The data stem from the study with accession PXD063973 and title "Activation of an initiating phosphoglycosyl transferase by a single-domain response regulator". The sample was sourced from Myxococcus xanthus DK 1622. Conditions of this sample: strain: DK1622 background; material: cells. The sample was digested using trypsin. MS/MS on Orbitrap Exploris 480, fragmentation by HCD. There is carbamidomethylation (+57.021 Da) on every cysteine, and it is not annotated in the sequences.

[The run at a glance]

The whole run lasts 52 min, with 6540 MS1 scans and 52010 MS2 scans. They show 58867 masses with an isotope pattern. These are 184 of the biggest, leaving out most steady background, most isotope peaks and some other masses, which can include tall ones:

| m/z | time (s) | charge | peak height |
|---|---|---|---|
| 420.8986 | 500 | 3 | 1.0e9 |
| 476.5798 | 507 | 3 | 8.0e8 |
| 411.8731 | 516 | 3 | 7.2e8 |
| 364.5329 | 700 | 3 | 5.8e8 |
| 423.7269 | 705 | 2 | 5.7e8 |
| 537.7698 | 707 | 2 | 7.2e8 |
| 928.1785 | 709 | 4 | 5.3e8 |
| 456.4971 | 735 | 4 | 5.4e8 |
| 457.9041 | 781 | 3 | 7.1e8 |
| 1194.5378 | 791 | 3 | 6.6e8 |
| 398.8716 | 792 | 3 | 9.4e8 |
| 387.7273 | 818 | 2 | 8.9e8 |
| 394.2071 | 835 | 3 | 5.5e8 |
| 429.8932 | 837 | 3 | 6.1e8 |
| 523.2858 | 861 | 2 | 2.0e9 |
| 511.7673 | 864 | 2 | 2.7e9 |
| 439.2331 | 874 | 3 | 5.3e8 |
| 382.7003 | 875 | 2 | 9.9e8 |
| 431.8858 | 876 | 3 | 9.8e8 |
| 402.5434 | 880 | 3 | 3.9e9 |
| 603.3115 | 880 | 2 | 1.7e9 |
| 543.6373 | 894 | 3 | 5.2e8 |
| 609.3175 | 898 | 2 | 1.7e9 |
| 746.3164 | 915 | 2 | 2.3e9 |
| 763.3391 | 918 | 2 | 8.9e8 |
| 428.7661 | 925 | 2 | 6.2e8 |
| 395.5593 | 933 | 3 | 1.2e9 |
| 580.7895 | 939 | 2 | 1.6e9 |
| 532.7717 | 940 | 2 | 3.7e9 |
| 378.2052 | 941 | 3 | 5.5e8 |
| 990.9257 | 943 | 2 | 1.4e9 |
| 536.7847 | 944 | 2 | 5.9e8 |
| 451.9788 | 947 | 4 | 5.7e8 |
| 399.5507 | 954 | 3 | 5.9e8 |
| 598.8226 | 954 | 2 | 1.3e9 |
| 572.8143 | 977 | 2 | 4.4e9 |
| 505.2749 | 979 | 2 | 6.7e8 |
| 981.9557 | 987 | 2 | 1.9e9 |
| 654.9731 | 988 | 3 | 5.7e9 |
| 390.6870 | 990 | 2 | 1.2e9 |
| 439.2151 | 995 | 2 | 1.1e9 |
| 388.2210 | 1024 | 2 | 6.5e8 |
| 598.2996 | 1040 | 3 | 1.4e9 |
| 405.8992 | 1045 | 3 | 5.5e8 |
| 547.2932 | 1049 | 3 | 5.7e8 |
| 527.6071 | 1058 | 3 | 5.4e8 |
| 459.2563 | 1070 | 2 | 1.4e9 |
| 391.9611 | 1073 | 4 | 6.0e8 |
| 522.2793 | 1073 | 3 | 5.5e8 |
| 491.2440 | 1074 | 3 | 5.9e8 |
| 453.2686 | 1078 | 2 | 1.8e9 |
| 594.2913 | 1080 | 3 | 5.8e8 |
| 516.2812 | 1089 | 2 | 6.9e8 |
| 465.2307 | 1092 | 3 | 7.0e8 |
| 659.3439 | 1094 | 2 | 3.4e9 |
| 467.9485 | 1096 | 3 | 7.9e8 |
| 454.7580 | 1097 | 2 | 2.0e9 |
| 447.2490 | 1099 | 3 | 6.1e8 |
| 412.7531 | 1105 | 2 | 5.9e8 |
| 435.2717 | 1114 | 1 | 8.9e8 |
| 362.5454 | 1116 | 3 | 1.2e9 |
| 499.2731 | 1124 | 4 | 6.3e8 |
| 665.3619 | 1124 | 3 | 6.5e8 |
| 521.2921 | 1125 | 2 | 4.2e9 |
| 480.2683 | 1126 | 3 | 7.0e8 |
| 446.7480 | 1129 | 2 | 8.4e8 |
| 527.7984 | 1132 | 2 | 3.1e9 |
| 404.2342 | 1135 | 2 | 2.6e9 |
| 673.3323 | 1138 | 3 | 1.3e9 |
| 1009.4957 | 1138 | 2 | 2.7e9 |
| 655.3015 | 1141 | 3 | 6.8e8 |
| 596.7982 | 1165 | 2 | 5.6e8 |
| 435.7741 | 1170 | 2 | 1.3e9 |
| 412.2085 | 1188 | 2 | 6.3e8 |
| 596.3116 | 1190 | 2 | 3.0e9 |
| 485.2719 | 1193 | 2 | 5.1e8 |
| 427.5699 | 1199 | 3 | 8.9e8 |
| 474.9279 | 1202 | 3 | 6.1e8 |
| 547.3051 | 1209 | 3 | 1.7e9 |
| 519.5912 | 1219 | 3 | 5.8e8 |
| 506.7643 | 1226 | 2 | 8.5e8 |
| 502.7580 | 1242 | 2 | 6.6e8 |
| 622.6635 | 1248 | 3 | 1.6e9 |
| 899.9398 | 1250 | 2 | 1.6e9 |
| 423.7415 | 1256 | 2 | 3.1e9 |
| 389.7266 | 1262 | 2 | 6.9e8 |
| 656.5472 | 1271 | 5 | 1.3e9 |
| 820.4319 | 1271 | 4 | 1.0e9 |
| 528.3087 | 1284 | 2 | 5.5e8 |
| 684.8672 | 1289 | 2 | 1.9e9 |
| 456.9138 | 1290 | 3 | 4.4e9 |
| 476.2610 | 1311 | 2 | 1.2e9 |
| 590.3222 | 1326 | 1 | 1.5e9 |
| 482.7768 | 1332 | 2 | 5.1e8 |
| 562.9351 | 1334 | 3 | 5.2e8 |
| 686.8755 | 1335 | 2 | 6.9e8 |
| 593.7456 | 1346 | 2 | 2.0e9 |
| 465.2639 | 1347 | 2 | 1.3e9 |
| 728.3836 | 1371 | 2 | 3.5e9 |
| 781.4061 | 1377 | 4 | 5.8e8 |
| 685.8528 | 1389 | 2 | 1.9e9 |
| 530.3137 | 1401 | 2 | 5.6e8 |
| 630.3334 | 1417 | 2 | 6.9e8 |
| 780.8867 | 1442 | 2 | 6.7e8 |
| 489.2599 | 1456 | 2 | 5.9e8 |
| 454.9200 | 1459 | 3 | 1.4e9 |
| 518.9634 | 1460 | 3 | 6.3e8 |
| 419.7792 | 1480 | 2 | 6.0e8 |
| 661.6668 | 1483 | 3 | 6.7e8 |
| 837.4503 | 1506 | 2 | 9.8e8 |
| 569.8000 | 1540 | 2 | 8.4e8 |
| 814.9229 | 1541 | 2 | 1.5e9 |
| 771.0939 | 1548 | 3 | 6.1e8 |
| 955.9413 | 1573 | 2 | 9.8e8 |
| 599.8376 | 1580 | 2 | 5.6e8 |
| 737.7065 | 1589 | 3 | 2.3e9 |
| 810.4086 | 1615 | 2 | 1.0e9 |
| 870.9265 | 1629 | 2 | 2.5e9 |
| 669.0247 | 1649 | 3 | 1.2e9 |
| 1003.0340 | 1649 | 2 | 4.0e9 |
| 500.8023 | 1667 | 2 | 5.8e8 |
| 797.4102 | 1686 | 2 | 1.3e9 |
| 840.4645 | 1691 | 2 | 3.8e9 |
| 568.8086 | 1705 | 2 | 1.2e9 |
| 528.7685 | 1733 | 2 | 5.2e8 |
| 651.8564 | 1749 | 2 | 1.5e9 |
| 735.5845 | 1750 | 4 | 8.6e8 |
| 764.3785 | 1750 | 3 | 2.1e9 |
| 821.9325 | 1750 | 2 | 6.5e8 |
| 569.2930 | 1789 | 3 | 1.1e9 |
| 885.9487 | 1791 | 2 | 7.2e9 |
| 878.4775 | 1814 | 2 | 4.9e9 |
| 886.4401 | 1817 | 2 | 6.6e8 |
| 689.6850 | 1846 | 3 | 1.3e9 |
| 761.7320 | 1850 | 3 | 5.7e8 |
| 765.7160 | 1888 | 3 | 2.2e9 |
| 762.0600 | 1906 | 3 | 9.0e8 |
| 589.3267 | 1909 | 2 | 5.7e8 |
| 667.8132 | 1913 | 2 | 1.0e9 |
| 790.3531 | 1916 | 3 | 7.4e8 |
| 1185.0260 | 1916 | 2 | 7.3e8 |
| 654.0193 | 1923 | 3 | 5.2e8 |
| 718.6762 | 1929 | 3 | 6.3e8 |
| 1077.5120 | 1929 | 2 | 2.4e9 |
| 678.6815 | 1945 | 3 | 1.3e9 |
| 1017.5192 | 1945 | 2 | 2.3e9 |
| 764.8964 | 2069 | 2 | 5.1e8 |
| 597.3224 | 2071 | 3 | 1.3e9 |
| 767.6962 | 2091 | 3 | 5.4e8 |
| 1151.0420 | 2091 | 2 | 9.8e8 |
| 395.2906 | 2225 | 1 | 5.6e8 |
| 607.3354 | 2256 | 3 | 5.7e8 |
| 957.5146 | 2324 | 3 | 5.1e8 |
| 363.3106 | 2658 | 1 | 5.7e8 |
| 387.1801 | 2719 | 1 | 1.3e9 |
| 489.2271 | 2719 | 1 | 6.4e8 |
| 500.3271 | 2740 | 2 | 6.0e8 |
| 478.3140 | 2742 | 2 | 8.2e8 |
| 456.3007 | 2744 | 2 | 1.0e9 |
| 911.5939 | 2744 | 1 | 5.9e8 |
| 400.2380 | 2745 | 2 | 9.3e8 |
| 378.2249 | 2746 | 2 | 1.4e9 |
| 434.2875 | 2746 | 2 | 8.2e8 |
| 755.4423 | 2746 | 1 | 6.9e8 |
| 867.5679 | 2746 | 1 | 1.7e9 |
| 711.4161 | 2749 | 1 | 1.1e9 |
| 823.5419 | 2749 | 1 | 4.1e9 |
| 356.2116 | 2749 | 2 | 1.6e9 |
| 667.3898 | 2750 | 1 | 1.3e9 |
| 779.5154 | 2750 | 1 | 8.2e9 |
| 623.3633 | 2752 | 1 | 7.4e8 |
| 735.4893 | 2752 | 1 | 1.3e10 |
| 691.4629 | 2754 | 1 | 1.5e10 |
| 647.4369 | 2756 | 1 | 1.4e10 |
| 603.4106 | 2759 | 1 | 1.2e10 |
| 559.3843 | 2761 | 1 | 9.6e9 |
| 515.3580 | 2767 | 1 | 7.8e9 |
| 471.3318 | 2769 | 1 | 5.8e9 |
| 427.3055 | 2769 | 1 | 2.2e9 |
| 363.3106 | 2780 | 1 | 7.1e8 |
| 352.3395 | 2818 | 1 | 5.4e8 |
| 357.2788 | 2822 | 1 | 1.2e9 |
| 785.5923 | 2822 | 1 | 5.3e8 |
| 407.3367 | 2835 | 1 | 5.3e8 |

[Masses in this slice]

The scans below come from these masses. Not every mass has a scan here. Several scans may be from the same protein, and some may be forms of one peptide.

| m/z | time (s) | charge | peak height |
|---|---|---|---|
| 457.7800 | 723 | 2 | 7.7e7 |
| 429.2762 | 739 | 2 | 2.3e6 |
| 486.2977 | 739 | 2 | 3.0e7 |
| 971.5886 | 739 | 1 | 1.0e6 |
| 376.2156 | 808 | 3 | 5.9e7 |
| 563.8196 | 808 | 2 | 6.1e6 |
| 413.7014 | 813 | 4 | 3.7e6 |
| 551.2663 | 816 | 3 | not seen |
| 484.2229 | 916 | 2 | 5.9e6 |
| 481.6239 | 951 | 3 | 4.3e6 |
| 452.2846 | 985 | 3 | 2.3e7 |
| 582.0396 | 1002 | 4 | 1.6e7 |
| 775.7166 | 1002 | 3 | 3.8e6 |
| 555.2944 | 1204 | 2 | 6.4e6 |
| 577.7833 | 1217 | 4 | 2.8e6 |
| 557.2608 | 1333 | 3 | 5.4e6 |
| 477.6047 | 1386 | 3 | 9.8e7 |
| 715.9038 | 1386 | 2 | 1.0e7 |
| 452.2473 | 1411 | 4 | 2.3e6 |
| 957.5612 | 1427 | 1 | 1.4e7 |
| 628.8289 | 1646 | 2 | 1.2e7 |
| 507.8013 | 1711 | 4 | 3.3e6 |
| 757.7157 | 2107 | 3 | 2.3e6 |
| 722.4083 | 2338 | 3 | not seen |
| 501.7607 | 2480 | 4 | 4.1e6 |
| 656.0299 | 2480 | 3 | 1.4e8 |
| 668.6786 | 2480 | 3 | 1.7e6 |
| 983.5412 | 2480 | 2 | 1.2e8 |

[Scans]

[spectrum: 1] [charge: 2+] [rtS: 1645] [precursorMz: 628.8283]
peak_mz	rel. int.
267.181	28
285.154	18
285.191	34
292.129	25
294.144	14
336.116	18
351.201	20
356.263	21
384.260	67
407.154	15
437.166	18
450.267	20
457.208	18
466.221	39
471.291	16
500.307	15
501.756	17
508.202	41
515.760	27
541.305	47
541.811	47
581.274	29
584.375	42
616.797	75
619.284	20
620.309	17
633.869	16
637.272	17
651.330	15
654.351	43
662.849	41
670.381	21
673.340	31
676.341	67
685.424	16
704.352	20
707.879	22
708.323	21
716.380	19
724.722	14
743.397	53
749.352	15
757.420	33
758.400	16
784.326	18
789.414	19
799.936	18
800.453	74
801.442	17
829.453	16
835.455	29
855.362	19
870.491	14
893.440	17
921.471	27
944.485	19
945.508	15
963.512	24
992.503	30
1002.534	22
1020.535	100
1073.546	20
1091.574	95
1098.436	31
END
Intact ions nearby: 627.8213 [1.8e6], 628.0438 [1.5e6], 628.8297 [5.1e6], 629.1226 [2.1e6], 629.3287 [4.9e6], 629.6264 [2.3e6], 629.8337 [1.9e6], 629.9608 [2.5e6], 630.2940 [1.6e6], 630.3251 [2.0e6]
Fragment matches:
ion	m/z
b10+	1020.535
b11+	1091.574
b8+	800.453
b4+	384.260
b6+	584.375
b3+	285.191
b3-H2O+	267.181
int(YGA)	292.129
b9+	963.512
b10-H2O+	1002.534
a4+	356.263
y4+	457.208
int(DYG)	336.116
int(TDYG)	437.166
prec-NH3++	620.309
b7+	685.424
b5+	471.291
int(DYGA)	407.154
b9-H2O+	945.508
y3+	294.144
Putative IDs: {"GKVVSITDYGAF": "99%"}

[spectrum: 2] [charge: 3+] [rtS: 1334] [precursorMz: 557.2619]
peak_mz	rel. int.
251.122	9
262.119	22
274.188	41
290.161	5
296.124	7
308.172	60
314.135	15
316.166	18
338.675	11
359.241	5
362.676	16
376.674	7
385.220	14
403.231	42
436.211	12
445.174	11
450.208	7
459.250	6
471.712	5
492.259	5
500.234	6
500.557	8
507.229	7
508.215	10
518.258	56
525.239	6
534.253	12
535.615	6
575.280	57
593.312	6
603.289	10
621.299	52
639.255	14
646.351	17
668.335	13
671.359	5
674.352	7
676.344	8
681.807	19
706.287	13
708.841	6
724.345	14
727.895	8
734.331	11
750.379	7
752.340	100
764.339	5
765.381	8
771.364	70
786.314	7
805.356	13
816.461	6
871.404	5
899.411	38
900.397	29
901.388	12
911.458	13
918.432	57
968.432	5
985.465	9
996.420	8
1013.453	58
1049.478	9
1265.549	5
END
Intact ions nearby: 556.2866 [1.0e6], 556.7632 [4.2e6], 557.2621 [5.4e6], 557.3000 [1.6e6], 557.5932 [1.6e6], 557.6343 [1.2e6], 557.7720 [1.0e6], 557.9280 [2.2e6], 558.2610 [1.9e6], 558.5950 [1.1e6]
Fragment matches:
ion	m/z
b7+	752.340
y7+	771.364
b3+	308.172
y5+	575.280
y8+	918.432
y4+	518.258
b6+	621.299
y3+	403.231
y2+	274.188
b8+	899.411
y12++	681.807
int(PSE)	314.135
a7+	724.345
y3-H2O+	385.220
b7-H2O+	734.331
int(PSEM)	445.174
b6-H2O+	603.289
y9+	1049.478
y4-NH3++	251.122
b9+	996.420
y13+++	500.557
int(PSE-H2O)	296.124
b8++	450.208
b7++	376.674
y6+	674.352
y9++	525.239
b5+	492.259
y11+	1265.549
a9+	968.432
b3-H2O+	290.161
Putative IDs: {"IGHPSEMFN[Ammonia-loss]VGDEVR": "70%"}

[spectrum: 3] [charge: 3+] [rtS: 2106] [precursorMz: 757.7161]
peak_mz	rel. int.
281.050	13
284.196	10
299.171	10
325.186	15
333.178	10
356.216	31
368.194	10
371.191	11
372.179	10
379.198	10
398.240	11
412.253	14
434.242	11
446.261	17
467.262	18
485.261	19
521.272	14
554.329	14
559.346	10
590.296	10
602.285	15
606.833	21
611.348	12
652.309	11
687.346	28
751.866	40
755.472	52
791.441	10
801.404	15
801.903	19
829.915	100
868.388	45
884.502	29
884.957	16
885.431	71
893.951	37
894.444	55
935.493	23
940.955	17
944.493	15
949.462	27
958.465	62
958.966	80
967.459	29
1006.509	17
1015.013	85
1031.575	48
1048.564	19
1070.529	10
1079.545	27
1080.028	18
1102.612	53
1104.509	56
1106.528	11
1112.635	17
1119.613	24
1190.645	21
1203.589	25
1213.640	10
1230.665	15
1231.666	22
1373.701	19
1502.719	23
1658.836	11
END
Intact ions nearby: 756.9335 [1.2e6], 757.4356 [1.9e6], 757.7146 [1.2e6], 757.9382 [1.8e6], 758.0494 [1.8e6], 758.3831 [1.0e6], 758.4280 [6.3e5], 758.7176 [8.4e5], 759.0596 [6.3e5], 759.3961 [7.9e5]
Fragment matches:
ion	m/z
y15++	829.915
y18++	1015.013
y17++ M+1	958.966
y16-NH3++	885.431
y17++	958.465
y9+	1104.509
y7+	868.388
y13++	751.866
y16++	893.951
b3+	356.216
y8+	967.459
y12++	687.346
y19++	1079.545
y8-H2O+	949.462
y10+	1203.589
y13+	1502.719
y12+	1373.701
b4+	485.261
b15-NH3++	801.903
y18-NH3++	1006.509
y14++	801.404
y10++	602.285
y4+	521.272
y15+	1658.836
y3+	434.242
y5+	652.309
int(IEQ)	371.191
y19-H2O++	1070.529
int(EIE)	372.179
Putative IDs: {"IEIEQGVEGLVHVSEMSWTK": "99%"}

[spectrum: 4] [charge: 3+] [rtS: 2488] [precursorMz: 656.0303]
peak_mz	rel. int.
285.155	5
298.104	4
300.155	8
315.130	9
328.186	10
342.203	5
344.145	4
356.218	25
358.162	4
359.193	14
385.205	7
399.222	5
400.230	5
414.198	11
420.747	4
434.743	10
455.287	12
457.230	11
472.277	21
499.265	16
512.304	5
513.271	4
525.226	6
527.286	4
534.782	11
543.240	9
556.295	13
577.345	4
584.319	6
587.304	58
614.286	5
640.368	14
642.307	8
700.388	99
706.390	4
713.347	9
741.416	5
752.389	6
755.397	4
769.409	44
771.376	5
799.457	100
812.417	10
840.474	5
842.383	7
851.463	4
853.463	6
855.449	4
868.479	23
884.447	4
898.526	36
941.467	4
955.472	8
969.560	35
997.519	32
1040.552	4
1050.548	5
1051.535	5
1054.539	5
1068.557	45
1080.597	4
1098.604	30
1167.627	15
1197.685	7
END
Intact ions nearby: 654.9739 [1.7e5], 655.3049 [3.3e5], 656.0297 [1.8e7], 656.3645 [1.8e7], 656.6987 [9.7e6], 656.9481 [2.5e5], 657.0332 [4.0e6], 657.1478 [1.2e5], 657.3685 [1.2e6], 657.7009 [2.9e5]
Fragment matches:
ion	m/z
y7+	799.457
y6+	700.388
y5+	587.304
b10+	1068.557
b7+	769.409
y8+	898.526
y9+	969.560
b9+	997.519
y10+	1098.604
b3+	356.218
b8+	868.479
y4+	472.277
b11+	1167.627
y3+	359.193
b6+	640.368
b4+	455.287
int(EVGQ)	414.198
int(LDID)	457.230
int(VLD)	328.186
int(GQE)	315.130
int(VEA)	300.155
b7-NH3+	752.389
b5+	512.304
int(LEV)	342.203
y7++	400.230
int(VGQ)	285.155
a7+	741.416
b10-H2O+	1050.548
int(LEVG)	399.222
b10-NH3+	1051.535
int(DID)	344.145
int(EVE)	358.162
y10-H2O+	1080.597
Putative IDs: {"ILEVGQEVEAVVLDIDPK": "99%"}

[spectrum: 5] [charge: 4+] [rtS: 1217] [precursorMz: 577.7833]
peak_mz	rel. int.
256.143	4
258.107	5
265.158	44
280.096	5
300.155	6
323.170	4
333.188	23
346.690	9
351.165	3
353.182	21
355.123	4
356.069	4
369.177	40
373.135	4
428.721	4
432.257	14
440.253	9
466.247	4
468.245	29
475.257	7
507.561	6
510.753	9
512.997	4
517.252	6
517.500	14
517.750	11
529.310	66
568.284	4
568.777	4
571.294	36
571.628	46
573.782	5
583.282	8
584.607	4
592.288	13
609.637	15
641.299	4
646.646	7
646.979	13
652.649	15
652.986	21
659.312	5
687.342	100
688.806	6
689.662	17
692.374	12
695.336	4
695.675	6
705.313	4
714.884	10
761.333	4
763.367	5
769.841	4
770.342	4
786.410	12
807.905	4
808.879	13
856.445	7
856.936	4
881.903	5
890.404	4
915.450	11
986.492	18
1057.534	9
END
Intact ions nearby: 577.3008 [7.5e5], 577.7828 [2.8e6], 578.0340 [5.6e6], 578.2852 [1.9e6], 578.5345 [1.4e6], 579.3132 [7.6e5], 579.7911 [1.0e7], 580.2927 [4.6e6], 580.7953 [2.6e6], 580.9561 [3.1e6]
Fragment matches:
ion	m/z
y5+	529.310
y14+++ M+1	571.628
y5++	265.158
y14+++	571.294
y3+	333.188
b3+	353.182
y16+++ M+1	652.986
y15+++	609.637
y16+++	652.649
y4+	432.257
b13++	808.879
y6+	692.374
y6++	346.690
y14++	856.445
y8++	475.257
y17+++ M+1	695.675
b16+++	659.312
int(PWHRAD)	763.367
b14-NH3++	881.903
y10++	568.284
b14++	890.404
y13++	807.905
y17+++	695.336
int(QED)	373.135
int(QED-H2O)	355.123
Putative IDs: {"[Gln->pyro-Glu]-QIQEDPWHRADEKYPVGTR": "99%"}

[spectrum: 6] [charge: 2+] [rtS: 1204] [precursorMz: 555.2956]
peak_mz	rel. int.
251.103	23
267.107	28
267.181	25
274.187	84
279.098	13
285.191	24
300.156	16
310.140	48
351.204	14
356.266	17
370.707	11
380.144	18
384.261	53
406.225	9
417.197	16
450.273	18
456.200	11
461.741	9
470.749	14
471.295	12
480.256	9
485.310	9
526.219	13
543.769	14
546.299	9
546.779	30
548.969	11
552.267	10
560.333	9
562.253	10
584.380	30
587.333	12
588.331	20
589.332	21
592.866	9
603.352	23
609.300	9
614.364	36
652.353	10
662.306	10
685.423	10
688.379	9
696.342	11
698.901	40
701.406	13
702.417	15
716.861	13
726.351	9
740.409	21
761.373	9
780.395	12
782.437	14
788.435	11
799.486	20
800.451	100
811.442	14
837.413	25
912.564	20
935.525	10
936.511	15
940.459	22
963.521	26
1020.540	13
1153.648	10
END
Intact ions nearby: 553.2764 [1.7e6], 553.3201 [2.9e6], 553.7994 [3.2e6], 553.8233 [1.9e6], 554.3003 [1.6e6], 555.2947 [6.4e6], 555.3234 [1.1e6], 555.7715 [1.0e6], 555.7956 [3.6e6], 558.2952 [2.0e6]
Compared with scan 1, the neutral mass is about 147.07 Da lighter. The peaks in common include that scan's b3+, b4+, b5+, b6+, b7+, b8+, b9+ and b10+. Moved by the same mass: scan 1's y4+ to 310.140 (y3+ here).
Fragment matches:
ion	m/z
b8+	800.451
b4+	384.261
y3+	310.140
prec-NH3++	546.779
b6+	584.380
b9+	963.521
b3-H2O+	267.181
b3+	285.191
int(TDY)	380.144
a4+	356.266
int(SITD)	417.197
b8-H2O+	782.437
y5+	526.219
b10+	1020.540
b5+	471.295
a9+	935.525
b7+	685.423
prec-H2O++	546.299
Putative IDs: {"GKVVSITDYGA": "99%"}

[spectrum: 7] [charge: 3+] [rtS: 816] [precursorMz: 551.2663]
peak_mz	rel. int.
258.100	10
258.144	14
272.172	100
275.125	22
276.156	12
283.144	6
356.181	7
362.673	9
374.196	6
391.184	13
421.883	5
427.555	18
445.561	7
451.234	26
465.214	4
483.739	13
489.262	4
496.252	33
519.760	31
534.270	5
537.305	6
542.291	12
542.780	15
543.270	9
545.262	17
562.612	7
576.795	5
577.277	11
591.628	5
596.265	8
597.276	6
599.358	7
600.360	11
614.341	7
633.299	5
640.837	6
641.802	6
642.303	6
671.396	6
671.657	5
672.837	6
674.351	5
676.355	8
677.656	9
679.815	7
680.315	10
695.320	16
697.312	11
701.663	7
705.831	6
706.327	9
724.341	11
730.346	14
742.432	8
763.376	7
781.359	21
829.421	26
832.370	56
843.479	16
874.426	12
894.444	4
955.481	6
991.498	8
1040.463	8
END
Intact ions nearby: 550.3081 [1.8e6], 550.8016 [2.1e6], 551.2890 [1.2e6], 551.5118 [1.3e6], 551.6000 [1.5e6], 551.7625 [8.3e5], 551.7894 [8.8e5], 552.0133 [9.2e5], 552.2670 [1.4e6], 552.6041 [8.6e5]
Fragment matches:
ion	m/z
y8++	519.760
prec-H2O+++	545.262
y2-H2O+	258.144
y3+	391.184
y2+	276.156
y11-NH3++	697.312
y9++	577.277
b11-NH3++	680.315
y11++ M+1	706.327
b5-H2O+	596.265
b11-H2O++	679.815
y10++ M+1	642.303
y11++	705.831
y10++	641.802
Putative IDs: {"QIQEDPWHRADEK": "98%"}

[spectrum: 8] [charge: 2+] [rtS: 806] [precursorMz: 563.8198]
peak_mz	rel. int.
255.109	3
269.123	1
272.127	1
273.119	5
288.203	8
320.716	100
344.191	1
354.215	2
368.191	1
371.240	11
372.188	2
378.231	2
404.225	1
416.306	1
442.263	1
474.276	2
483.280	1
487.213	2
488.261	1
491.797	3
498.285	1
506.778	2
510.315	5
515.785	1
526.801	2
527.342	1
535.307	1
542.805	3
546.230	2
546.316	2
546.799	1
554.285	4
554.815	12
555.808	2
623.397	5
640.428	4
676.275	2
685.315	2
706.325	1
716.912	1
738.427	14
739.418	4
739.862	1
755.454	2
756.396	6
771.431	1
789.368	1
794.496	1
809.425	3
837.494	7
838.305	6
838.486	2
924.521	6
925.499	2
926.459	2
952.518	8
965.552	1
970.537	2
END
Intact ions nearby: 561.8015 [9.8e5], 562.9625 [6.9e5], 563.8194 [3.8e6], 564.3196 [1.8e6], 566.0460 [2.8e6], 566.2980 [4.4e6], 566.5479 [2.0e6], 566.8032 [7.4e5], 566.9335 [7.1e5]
Fragment matches:
ion	m/z
y5++	320.716
y6-NH3+	738.427
prec-H2O++	554.815
y3+	371.240
b9+	952.518
y7-NH3+	837.494
b7+	756.396
a9+	924.521
b3+	273.119
y4-NH3+	510.315
y5-NH3+	623.397
y5+	640.428
b3-H2O+	255.109
y8++	491.797
b4+	372.188
y6++	378.231
b5+	487.213
y3-NH3+	354.215
y6+	755.454
y9-NH3++	526.801
y9++	535.307
a4+	344.191
y4+	527.342
y8-NH3+	965.552
y8-NH3++	483.280
Putative IDs: {"GSQVDIRPVR": "99%"}

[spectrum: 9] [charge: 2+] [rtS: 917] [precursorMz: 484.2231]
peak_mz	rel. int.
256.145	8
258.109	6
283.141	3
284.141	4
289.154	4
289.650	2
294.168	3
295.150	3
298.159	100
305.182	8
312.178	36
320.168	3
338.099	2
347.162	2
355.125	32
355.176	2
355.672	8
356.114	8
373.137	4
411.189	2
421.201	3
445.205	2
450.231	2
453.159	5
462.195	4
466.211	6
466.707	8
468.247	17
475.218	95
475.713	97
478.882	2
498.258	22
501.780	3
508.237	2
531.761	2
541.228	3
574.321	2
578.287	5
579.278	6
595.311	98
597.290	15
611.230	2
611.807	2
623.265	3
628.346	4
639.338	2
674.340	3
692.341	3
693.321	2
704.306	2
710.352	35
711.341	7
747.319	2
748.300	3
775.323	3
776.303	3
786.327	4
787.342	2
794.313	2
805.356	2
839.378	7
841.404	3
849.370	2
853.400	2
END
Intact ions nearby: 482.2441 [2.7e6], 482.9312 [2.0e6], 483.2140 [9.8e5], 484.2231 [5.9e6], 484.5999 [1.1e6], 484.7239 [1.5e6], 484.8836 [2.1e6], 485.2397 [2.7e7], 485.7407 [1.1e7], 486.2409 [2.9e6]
Fragment matches:
ion	m/z
y4++	298.159
y4+	595.311
prec-NH3++	475.713
prec-H2O++	475.218
y2+	312.178
b3-H2O+	355.125
y3+	498.258
y5++	355.672
int(PW-CO)	256.145
y6+	839.378
b2+	258.109
b4-NH3+	453.159
y4-NH3+	578.287
b3+	373.137
int(PW)	284.141
int(PWH)	421.201
b6-NH3+	776.303
y2-NH3+	295.150
y2-H2O+	294.168
b6-H2O+	775.323
y6-H2O++	411.189
y4-NH3++	289.650
y5-NH3++	347.162
Putative IDs: {"QEDPWHR": "98%"}

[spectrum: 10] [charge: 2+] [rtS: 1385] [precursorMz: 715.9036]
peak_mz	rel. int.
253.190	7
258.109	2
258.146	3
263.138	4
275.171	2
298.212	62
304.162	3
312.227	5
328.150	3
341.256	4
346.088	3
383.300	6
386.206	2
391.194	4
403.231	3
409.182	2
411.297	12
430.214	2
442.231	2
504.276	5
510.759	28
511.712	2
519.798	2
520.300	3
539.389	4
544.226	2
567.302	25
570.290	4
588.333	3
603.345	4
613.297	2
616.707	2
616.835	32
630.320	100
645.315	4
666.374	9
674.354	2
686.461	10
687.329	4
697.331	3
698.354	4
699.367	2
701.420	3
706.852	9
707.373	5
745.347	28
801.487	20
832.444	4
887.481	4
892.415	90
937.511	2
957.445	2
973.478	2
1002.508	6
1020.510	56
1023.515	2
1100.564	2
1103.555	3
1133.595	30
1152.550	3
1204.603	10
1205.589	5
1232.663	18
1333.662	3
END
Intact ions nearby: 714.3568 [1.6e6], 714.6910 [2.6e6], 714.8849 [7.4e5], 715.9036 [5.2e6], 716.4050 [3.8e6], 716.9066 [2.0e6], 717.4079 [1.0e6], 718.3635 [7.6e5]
Fragment matches:
ion	m/z
y5+	630.320
y7+	892.415
b3+	298.212
y8+	1020.510
y10++	616.835
y9+	1133.595
y8++	510.759
y6+	745.347
y9++	567.302
b7+	801.487
y10+	1232.663
b4+	411.297
b6+	686.461
y11++	666.374
y8-H2O+	1002.508
a4+	383.300
int(VVL)	312.227
b5+	539.389
int(VLK)	341.256
y2+	304.162
y5-NH3+	613.297
int(QE)	258.109
Putative IDs: {"VVVLKFDPTQER": "99%"}

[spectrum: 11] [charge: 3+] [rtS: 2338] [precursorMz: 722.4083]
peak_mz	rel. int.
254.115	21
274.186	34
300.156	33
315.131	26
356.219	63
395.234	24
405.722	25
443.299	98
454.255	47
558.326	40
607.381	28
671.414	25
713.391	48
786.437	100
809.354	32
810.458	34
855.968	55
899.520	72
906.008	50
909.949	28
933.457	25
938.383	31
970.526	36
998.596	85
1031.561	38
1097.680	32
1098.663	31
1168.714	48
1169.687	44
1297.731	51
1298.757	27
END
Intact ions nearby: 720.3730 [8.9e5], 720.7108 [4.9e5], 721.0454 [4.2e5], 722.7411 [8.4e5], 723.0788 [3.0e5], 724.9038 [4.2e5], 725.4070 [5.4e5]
Against scan 4, the neutral mass is about 199.13 Da heavier. Shared peaks include that scan's b3+. Shifted by that mass: that scan's y3+ to 558.326 (y5+ here), y4+ to 671.414 (y6+ here), y5+ to 786.437 (y7+ here), y6+ to 899.520 (y8+ here), y7+ to 998.596 (y9+ here).
Fragment matches:
ion	m/z
y7+	786.437
y4+	443.299
y9+	998.596
y8+	899.520
b3+	356.219
y16++	855.968
y12+	1297.731
y11+	1168.714
y5+	558.326
int(VEA)	300.156
int(GQE)	315.131
y6+	671.414
Putative IDs: {"ILEVGQEVEAVVLDIDPKAK": "99%"}

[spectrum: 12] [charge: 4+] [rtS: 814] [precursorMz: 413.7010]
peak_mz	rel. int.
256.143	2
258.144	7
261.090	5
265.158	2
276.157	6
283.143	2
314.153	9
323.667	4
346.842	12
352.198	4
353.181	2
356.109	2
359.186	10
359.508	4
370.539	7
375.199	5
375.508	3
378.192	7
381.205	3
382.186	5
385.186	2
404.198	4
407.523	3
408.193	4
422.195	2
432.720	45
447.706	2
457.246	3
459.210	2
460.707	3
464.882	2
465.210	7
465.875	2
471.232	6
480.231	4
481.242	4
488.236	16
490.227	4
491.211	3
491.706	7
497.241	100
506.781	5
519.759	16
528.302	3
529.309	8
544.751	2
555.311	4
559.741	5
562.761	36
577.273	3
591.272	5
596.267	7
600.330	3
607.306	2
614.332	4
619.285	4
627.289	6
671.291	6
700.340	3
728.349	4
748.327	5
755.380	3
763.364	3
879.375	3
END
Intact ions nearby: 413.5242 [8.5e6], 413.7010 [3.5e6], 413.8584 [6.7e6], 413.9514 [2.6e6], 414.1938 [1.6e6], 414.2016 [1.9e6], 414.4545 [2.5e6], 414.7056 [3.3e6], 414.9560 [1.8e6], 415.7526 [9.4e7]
The same neutral mass as scan 7, in a different charge state and at about the same time. The peaks in common include that scan's y2+, y8++ and y9++.
Fragment matches:
ion	m/z
y8++	519.759
y8+++	346.842
y6++	378.192
b5-H2O+	596.267
y2-H2O+	258.144
y2+	276.157
y7++	471.232
b3-H2O+	352.198
b4-H2O+	481.242
y6+	755.380
y9++	577.273
y9+++	385.186
b3-NH3+	353.181
Putative IDs: {"QIQEDPWHRADEK": "90%"}

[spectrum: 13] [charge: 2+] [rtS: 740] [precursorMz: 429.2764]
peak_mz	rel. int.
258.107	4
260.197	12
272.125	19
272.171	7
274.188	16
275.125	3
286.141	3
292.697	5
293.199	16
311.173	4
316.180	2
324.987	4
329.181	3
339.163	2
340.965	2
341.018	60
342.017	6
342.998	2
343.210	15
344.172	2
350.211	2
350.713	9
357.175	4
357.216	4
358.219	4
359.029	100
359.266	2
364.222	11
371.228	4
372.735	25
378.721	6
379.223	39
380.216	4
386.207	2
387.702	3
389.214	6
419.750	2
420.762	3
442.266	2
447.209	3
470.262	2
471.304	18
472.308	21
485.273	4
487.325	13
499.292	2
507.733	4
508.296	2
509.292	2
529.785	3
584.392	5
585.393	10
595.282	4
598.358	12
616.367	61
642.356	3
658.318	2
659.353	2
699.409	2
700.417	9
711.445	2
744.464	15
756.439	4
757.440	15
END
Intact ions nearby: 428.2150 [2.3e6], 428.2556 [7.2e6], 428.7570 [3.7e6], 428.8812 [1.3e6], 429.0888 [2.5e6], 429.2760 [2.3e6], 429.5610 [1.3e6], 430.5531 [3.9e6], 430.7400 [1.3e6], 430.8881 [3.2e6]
Fragment matches:
ion	m/z
y6+	616.367
y7++	372.735
y7+	744.464
y5+	487.325
b6+	598.358
y2+	260.197
y7-NH3++	364.222
int(EGAV)	357.175
int(EGA)	258.107
b3+	371.228
prec-NH3++	420.762
int(KEGA)	386.207
b7+	711.445
y3+	359.266
b5+	499.292
Putative IDs: {"LKEGAVLK": "98%"}

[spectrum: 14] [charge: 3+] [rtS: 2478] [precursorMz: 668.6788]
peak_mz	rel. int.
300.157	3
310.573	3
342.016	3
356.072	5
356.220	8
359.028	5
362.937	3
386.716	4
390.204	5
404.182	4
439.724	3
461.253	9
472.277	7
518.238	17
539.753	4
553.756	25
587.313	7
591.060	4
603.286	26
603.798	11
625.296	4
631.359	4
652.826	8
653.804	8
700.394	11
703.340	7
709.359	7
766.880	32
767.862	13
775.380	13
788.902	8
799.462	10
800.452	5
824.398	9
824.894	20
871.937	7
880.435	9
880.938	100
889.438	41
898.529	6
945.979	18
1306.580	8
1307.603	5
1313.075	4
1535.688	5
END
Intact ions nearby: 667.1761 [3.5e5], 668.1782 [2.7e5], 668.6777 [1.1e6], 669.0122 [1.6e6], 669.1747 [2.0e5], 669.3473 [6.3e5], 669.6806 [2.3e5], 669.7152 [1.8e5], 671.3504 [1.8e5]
Against scan 4, the neutral mass is about 37.95 Da heavier. Shared peaks include that scan's b3+, y4+, y5+, y6+, y7+ and y8+.
Fragment matches:
ion	m/z
y16++	889.438
y17++	945.979
y14++	775.380
y6+	700.394
y7+	799.462
y16-H2O++	880.435
b3+	356.220
y4+	472.277
y5+	587.313
y8+	898.529
int(VEA)	300.157
Putative IDs: {"ILEVGQEVEAVVLDIDPK + a calcium ion in place of two protons (+37.947 Da) (site open)": "90%"}

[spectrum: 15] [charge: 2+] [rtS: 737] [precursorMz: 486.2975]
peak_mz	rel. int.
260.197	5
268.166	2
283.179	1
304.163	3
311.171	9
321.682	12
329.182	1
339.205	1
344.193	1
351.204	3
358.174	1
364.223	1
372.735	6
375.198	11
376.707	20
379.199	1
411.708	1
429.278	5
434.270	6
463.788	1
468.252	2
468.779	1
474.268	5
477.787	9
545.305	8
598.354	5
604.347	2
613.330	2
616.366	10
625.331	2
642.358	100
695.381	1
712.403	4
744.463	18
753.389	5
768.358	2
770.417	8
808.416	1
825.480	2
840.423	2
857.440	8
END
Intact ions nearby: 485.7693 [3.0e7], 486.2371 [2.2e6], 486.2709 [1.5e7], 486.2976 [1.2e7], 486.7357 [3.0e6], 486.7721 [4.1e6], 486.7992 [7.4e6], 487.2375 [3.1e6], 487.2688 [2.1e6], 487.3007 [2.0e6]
Against scan 13, the neutral mass is about 114.04 Da heavier. The two peak together, so the shorter may have broken off the longer in the ion source. The peaks in common include scan 13's y2+, y6+, y7+ and y7++. Shifted by that mass: that scan's b5+ to 613.330 (b6+ here), b6+ to 712.403 (b7+ here), b7+ to 825.480 (b8+ here).
Fragment matches:
ion	m/z
y7+	744.463
y6+	616.366
prec-NH3++	477.787
y7++	372.735
y2+	260.197
y8++	429.278
y6-H2O+	598.354
b7+	712.403
b6+	613.330
b8+	825.480
y7-NH3++	364.223
b3-NH3+	339.205
Putative IDs: {"NLKEGAVLK": "99%"}
Probably mixed in: LSQPAVAER [z=2] - y2+ 304.163, b3+ 329.182, y3+ 375.198, y4+ 474.268, y5+ 545.305, y6+ 642.358, y7+ 770.417

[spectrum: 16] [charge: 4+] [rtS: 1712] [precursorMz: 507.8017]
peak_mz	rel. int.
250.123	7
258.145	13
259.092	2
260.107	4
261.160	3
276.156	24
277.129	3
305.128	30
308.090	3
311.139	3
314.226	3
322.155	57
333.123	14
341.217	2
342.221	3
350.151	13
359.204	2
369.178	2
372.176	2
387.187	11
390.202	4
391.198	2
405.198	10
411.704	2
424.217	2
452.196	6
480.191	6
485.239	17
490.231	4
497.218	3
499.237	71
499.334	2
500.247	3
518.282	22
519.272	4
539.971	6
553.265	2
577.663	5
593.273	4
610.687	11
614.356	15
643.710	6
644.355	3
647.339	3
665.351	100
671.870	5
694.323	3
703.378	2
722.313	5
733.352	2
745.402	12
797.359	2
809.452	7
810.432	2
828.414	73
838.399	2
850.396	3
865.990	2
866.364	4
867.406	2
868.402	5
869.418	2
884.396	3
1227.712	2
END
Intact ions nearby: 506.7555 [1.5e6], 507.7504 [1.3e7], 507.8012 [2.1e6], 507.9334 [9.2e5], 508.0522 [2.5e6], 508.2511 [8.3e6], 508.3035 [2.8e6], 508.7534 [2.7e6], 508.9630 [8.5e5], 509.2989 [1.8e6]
Compared with scan 10, the neutral mass is about 597.39 Da heavier. Shifted by that mass, divided by the ion's charge: scan 10's y5+ to 1227.712 (y11+ here), y8++ to 809.452 (y14++ here), y9++ to 865.990 (y15++ here).
Fragment matches:
ion	m/z
y11++	614.356
y13++	745.402
y16+++	610.687
y14++	809.452
y14+++	539.971
y17+++	643.710
y12++	671.870
y15+++	577.663
y15++	865.990
y11+	1227.712
Putative IDs: {"VVVLKFDPTQERVSLGLK": "90%"}
Probably mixed in: WYFLEEK [z=2] - y2+ 276.156, b2+ 350.151, y3+ 405.198, b3+ 497.218, y4+ 518.282, y5+ 665.351, y6+ 828.414

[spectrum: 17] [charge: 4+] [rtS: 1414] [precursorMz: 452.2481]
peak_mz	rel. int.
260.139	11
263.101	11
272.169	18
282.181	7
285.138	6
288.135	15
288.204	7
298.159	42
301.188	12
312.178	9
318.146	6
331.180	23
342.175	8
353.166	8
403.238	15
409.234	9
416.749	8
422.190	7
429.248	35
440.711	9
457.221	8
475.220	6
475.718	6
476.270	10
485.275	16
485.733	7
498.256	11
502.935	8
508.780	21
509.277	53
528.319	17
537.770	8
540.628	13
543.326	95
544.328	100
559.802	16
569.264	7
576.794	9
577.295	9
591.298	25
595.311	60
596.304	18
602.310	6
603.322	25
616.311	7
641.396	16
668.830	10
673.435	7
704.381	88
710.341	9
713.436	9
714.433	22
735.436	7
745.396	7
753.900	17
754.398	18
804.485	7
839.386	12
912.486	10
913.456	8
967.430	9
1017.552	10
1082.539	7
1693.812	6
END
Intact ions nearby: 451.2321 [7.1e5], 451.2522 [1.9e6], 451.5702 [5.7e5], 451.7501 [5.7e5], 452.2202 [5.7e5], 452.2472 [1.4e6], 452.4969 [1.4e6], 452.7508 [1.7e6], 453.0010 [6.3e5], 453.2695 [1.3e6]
Against scan 9, this peptide measures about 838.53 Da heavier. Recurring here: that scan's y2+, y3+, y4+, y4++ and y6+.
Fragment matches:
ion	m/z
y4+	595.311
y4++	298.159
y12++ M+1	754.398
y12++	753.900
y13+++	540.628
y6+	839.386
y3+	498.256
y10++	668.830
y2+	312.178
y5+	710.341
y7+	967.430
y12+++	502.935
b3-H2O+	282.181
y7-NH3++	475.718
y7-H2O++	475.220
Putative IDs: {"VSLGLKQIQEDPWHR": "99%"}

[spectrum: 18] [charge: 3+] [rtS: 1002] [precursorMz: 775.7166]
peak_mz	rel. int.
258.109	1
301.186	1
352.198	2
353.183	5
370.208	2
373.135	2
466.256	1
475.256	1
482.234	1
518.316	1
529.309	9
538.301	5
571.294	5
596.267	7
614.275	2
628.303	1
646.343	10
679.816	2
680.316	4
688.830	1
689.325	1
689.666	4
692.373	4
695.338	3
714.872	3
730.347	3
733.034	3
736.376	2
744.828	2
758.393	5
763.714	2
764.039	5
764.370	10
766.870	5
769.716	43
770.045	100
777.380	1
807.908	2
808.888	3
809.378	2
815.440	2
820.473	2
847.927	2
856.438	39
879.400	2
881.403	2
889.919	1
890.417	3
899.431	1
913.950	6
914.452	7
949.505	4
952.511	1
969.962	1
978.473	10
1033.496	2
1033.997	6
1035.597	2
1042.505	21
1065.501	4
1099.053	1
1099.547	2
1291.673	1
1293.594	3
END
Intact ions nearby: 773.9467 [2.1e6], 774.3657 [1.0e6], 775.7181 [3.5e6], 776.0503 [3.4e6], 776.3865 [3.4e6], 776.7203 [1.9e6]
Relative to scan 5, the neutral mass is about 17.02 Da heavier. Recurring here: that scan's y5+, y6+, y8++, y13++, y14++ and y17+++. Moved by the same mass: that scan's b3+ to 370.208.
Fragment matches:
ion	m/z
prec-NH3+++	770.045
prec-H2O+++	769.716
y14++	856.438
y17++	1042.505
y16++	978.473
y11++	646.343
y5+	529.309
y15++ M+1	914.452
b5-H2O+	596.267
y15++	913.950
y17-NH3++	1033.997
b3-NH3+	353.183
y8+	949.505
b11-NH3++	680.316
y6+	692.373
y12++	714.872
y17+++	695.338
b13-NH3++	808.888
y18+++	733.034
b14-NH3++	890.417
y18++ M+1	1099.547
y7+	820.473
int(QED)	373.135
b7-H2O+	879.400
y17-H2O++	1033.496
b3+	370.208
y14-NH3++	847.927
y13++	807.908
b3-H2O+	352.198
b12-NH3++	744.828
b11-H2O++	679.816
b5+	614.275
y16-NH3++	969.962
int(QE)	258.109
y8++	475.256
y18++	1099.053
b14-H2O++	889.919
b4-NH3+	482.234
b11++	688.830
y11+	1291.673
y8-H2O++	466.256
Putative IDs: {"QIQEDPWHRADEKYPVGTR": "99%"}

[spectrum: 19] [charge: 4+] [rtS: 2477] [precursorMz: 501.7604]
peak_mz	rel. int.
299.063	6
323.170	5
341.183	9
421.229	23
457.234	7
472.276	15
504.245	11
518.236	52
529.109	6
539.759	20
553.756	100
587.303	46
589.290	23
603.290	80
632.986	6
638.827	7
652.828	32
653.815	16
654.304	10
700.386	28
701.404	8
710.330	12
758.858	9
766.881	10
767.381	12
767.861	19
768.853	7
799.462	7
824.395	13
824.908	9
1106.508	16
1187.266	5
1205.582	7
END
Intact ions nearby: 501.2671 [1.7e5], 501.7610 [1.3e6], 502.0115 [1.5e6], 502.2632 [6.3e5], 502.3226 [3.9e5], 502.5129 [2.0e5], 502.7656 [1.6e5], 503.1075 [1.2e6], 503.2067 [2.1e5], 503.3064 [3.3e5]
Fragment matches:
ion	m/z
y5+	587.303
y6+	700.386
b10+	1106.508
y4+	472.276
y15++	824.908
y3-H2O+	341.183
b11+	1205.582
y7+	799.462
Putative IDs: {"ILEVGQEVEAVVLDIDPK with a calcium ion in place of two protons (+37.947 Da) (unlocalised)": "40%"}

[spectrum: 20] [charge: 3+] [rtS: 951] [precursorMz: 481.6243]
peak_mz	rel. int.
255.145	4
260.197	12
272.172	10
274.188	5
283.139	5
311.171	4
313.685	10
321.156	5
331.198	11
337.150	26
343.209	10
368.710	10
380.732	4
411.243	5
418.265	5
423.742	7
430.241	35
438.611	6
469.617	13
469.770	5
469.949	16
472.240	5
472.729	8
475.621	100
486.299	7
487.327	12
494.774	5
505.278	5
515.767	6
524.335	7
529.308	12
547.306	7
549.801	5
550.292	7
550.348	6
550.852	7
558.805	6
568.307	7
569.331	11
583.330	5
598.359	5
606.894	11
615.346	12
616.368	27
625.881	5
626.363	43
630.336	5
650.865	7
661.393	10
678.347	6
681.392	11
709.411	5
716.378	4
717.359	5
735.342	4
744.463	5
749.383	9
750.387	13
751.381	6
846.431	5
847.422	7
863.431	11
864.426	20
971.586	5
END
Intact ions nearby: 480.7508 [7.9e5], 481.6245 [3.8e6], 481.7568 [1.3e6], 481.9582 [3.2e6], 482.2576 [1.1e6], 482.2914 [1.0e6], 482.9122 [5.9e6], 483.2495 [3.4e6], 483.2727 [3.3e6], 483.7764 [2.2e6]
Compared with scan 15, the neutral mass is about 471.27 Da heavier. The peaks in common include scan 15's y2+, y6+ and y7+.
Fragment matches:
ion	m/z
prec-H2O+++	475.621
y6+	616.368
y5+	487.327
y2+	260.197
y11++	606.894
b6-H2O+	681.392
y9++	486.299
b5-H2O+	568.307
y10++ M+1	550.852
y12+++	438.611
y10++	550.348
y6-H2O+	598.359
b11-H2O++	583.330
y7+	744.463
b8-H2O++	469.770
y9+	971.586
Putative IDs: {"ETLKNLKEGAVLK": "99%"}

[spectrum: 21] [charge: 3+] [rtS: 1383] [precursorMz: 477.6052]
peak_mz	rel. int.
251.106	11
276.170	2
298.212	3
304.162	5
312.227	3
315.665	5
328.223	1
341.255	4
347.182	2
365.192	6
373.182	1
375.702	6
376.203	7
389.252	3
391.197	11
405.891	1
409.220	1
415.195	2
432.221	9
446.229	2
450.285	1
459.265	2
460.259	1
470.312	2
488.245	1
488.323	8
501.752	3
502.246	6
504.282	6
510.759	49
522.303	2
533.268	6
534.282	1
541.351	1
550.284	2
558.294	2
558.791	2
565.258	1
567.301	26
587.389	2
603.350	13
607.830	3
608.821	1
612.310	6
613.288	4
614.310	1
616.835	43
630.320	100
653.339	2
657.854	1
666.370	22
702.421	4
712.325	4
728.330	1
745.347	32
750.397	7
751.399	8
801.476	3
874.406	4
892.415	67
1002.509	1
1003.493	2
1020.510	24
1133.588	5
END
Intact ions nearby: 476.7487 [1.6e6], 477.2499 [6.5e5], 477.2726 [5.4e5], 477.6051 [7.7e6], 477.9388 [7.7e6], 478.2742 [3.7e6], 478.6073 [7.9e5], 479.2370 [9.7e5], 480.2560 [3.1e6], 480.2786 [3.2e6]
The same neutral mass as scan 10, at another charge and at about the same time. The peaks in common include scan 10's y6+, y7+, y8+, y8++, y9+, y9++, y10++ and y11++.
Fragment matches:
ion	m/z
y5+	630.320
y7+	892.415
y8++	510.759
y10++	616.835
y6+	745.347
y9++	567.301
y8+	1020.510
y11++	666.370
int(KFD)	391.197
y3+	432.221
int(VLKF)	488.323
y4+	533.268
y5-H2O+	612.310
y8-NH3++	502.246
int(LKFD)	504.282
y5++	315.665
y2+	304.162
y9+	1133.588
int(VLK)	341.255
y5-NH3+	613.288
y7-H2O+	874.406
b3+	298.212
int(LKF)	389.252
y10-H2O++	607.830
y8-H2O++	501.752
int(VVL)	312.227
y9-NH3++	558.791
y3-NH3+	415.195
int(KF)	276.170
y9-H2O++	558.294
y8-NH3+	1003.493
y11-NH3++	657.854
y8-H2O+	1002.509
Putative IDs: {"VVVLKFDPTQER": "99%"}

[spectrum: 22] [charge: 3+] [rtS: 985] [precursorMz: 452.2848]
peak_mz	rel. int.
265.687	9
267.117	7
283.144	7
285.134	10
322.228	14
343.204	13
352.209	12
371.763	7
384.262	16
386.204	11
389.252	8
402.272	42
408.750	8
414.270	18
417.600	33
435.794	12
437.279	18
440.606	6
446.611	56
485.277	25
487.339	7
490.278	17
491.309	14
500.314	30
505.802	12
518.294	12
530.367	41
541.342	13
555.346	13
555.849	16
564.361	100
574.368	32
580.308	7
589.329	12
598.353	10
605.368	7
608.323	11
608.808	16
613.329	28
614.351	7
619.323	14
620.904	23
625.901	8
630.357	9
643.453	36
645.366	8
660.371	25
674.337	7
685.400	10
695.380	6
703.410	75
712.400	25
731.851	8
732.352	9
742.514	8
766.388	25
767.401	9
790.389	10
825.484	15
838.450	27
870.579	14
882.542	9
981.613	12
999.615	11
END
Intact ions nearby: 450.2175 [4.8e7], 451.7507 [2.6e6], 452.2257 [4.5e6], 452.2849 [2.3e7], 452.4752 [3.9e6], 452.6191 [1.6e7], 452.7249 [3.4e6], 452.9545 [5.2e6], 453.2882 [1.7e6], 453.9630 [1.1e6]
Against scan 15, the neutral mass is about 383.25 Da heavier. Recurring here: that scan's b6+, b7+ and b8+. Moved by the same mass, divided by the ion's charge: scan 15's y2+ to 643.453 (y6+ here), y6+ to 999.615 (y10+ here), y7++ to 564.361 (y11++ here), y8++ to 620.904 (y12++ here).
Fragment matches:
ion	m/z
y11++	564.361
prec-NH3+++	446.611
y4+	402.272
y5+	530.367
y6+	643.453
y10++	500.314
b6+	613.329
b4+	485.277
b7+	712.400
y12++	620.904
y12+++	414.270
y11-NH3++	555.849
y4-H2O+	384.262
b8+	825.484
y10-H2O++	491.309
y6++	322.228
y9+	870.579
y10-H2O+	981.613
y9++	435.794
b10++	505.802
y10+	999.615
int(KEGA)	386.204
y5++	265.687
y7+	742.514
y7++	371.763
b7-NH3+	695.380
Putative IDs: {"NLKEGAVLKGVVK": "99%"}
Probably mixed in: ELAAEITR [z=2] - y3+ 389.252, y4+ 518.294, y5+ 589.329, y6+ 660.371

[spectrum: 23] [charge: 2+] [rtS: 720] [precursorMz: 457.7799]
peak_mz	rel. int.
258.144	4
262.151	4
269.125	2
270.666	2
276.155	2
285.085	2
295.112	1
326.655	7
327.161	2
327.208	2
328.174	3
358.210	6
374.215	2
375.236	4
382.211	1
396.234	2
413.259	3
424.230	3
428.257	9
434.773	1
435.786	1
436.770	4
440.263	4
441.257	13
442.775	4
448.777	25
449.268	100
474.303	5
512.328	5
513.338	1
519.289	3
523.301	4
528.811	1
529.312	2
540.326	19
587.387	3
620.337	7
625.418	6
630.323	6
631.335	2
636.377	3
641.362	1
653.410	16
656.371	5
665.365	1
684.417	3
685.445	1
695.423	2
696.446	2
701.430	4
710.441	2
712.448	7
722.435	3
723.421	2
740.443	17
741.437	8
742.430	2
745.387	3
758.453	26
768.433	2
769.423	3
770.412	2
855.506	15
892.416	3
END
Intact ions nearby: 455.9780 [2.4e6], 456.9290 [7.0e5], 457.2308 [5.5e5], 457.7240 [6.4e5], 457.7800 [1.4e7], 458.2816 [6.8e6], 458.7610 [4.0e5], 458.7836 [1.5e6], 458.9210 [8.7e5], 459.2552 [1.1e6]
Fragment matches:
ion	m/z
prec-NH3++	449.268
y7+	758.453
prec-H2O++	448.777
b5+	540.326
b7+	740.443
b6+	653.410
b4+	441.257
a7+	712.448
a6+	625.418
y3-NH3+	358.210
a5+	512.328
y4+	474.303
y2+	262.151
y6+	701.430
b5-NH3+	523.301
y3+	375.236
b4-NH3+	424.230
b6-NH3+	636.377
b7-H2O+	722.435
b3+	328.174
y5+	587.387
b7-NH3+	723.421
b5++	270.666
b6++	327.208
Putative IDs: {"RGNIVLSR": "99%"}

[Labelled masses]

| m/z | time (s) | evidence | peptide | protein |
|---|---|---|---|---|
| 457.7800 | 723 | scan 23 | RGNIVLSR | rpsA |
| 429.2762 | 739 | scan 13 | LKEGAVLK | rpsA |
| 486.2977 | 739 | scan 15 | NLKEGAVLK | rpsA |
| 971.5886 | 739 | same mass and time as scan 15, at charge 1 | NLKEGAVLK | rpsA |
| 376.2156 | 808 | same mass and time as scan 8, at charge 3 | GSQVDIRPVR | rpsA |
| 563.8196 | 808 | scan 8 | GSQVDIRPVR | rpsA |
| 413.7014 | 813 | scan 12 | QIQEDPWHRADEK | rpsA |
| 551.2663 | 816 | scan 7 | QIQEDPWHRADEK | rpsA |
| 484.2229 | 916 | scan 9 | QEDPWHR | rpsA |
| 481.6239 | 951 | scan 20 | ETLKNLKEGAVLK | rpsA |
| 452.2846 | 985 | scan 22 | NLKEGAVLKGVVK | rpsA |
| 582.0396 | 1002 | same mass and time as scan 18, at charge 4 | QIQEDPWHRADEKYPVGTR | rpsA |
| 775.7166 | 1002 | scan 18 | QIQEDPWHRADEKYPVGTR | rpsA |
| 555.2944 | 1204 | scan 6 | GKVVSITDYGA | rpsA |
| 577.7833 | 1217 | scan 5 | [Gln->pyro-Glu]-QIQEDPWHRADEKYPVGTR | rpsA |
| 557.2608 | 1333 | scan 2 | IGHPSEMFN[Ammonia-loss]VGDEVR (uncertain) | rpsA, if the peptide is right |
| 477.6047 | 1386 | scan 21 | VVVLKFDPTQER | rpsA |
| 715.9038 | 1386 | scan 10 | VVVLKFDPTQER | rpsA |
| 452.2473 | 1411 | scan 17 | VSLGLKQIQEDPWHR | rpsA |
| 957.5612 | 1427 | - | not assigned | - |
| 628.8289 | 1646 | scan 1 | GKVVSITDYGAF | rpsA |
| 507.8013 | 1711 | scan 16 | VVVLKFDPTQERVSLGLK | rpsA |
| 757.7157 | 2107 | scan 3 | IEIEQGVEGLVHVSEMSWTK | rpsA |
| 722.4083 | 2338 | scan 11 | ILEVGQEVEAVVLDIDPKAK | rpsA |
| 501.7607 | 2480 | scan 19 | ILEVGQEVEAVVLDIDPK + a calcium ion in place of two protons (+37.947 Da) (site open) (only a guess) | rpsA, if the peptide is right |
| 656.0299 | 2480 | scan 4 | ILEVGQEVEAVVLDIDPK | rpsA |
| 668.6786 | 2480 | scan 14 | ILEVGQEVEAVVLDIDPK + a calcium ion in place of two protons (+37.947 Da) (site open) | rpsA |
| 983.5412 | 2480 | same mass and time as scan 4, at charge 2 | ILEVGQEVEAVVLDIDPK | rpsA |

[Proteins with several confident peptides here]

- Scans 1, 3, 4, 5, 6, 7, 8, 9, 10, 11, 12, 13, 14, 15, 16, 17, 18, 20, 21, 22 and 23: 17 peptides of Small ribosomal subunit protein bS1 (rpsA, Q1D5U8). These scans cover residues 149-158, 179-186, 200-216, 259-295, 298-329 and 337-356 of its 570 residues. Scans 2 and 19 may belong here too.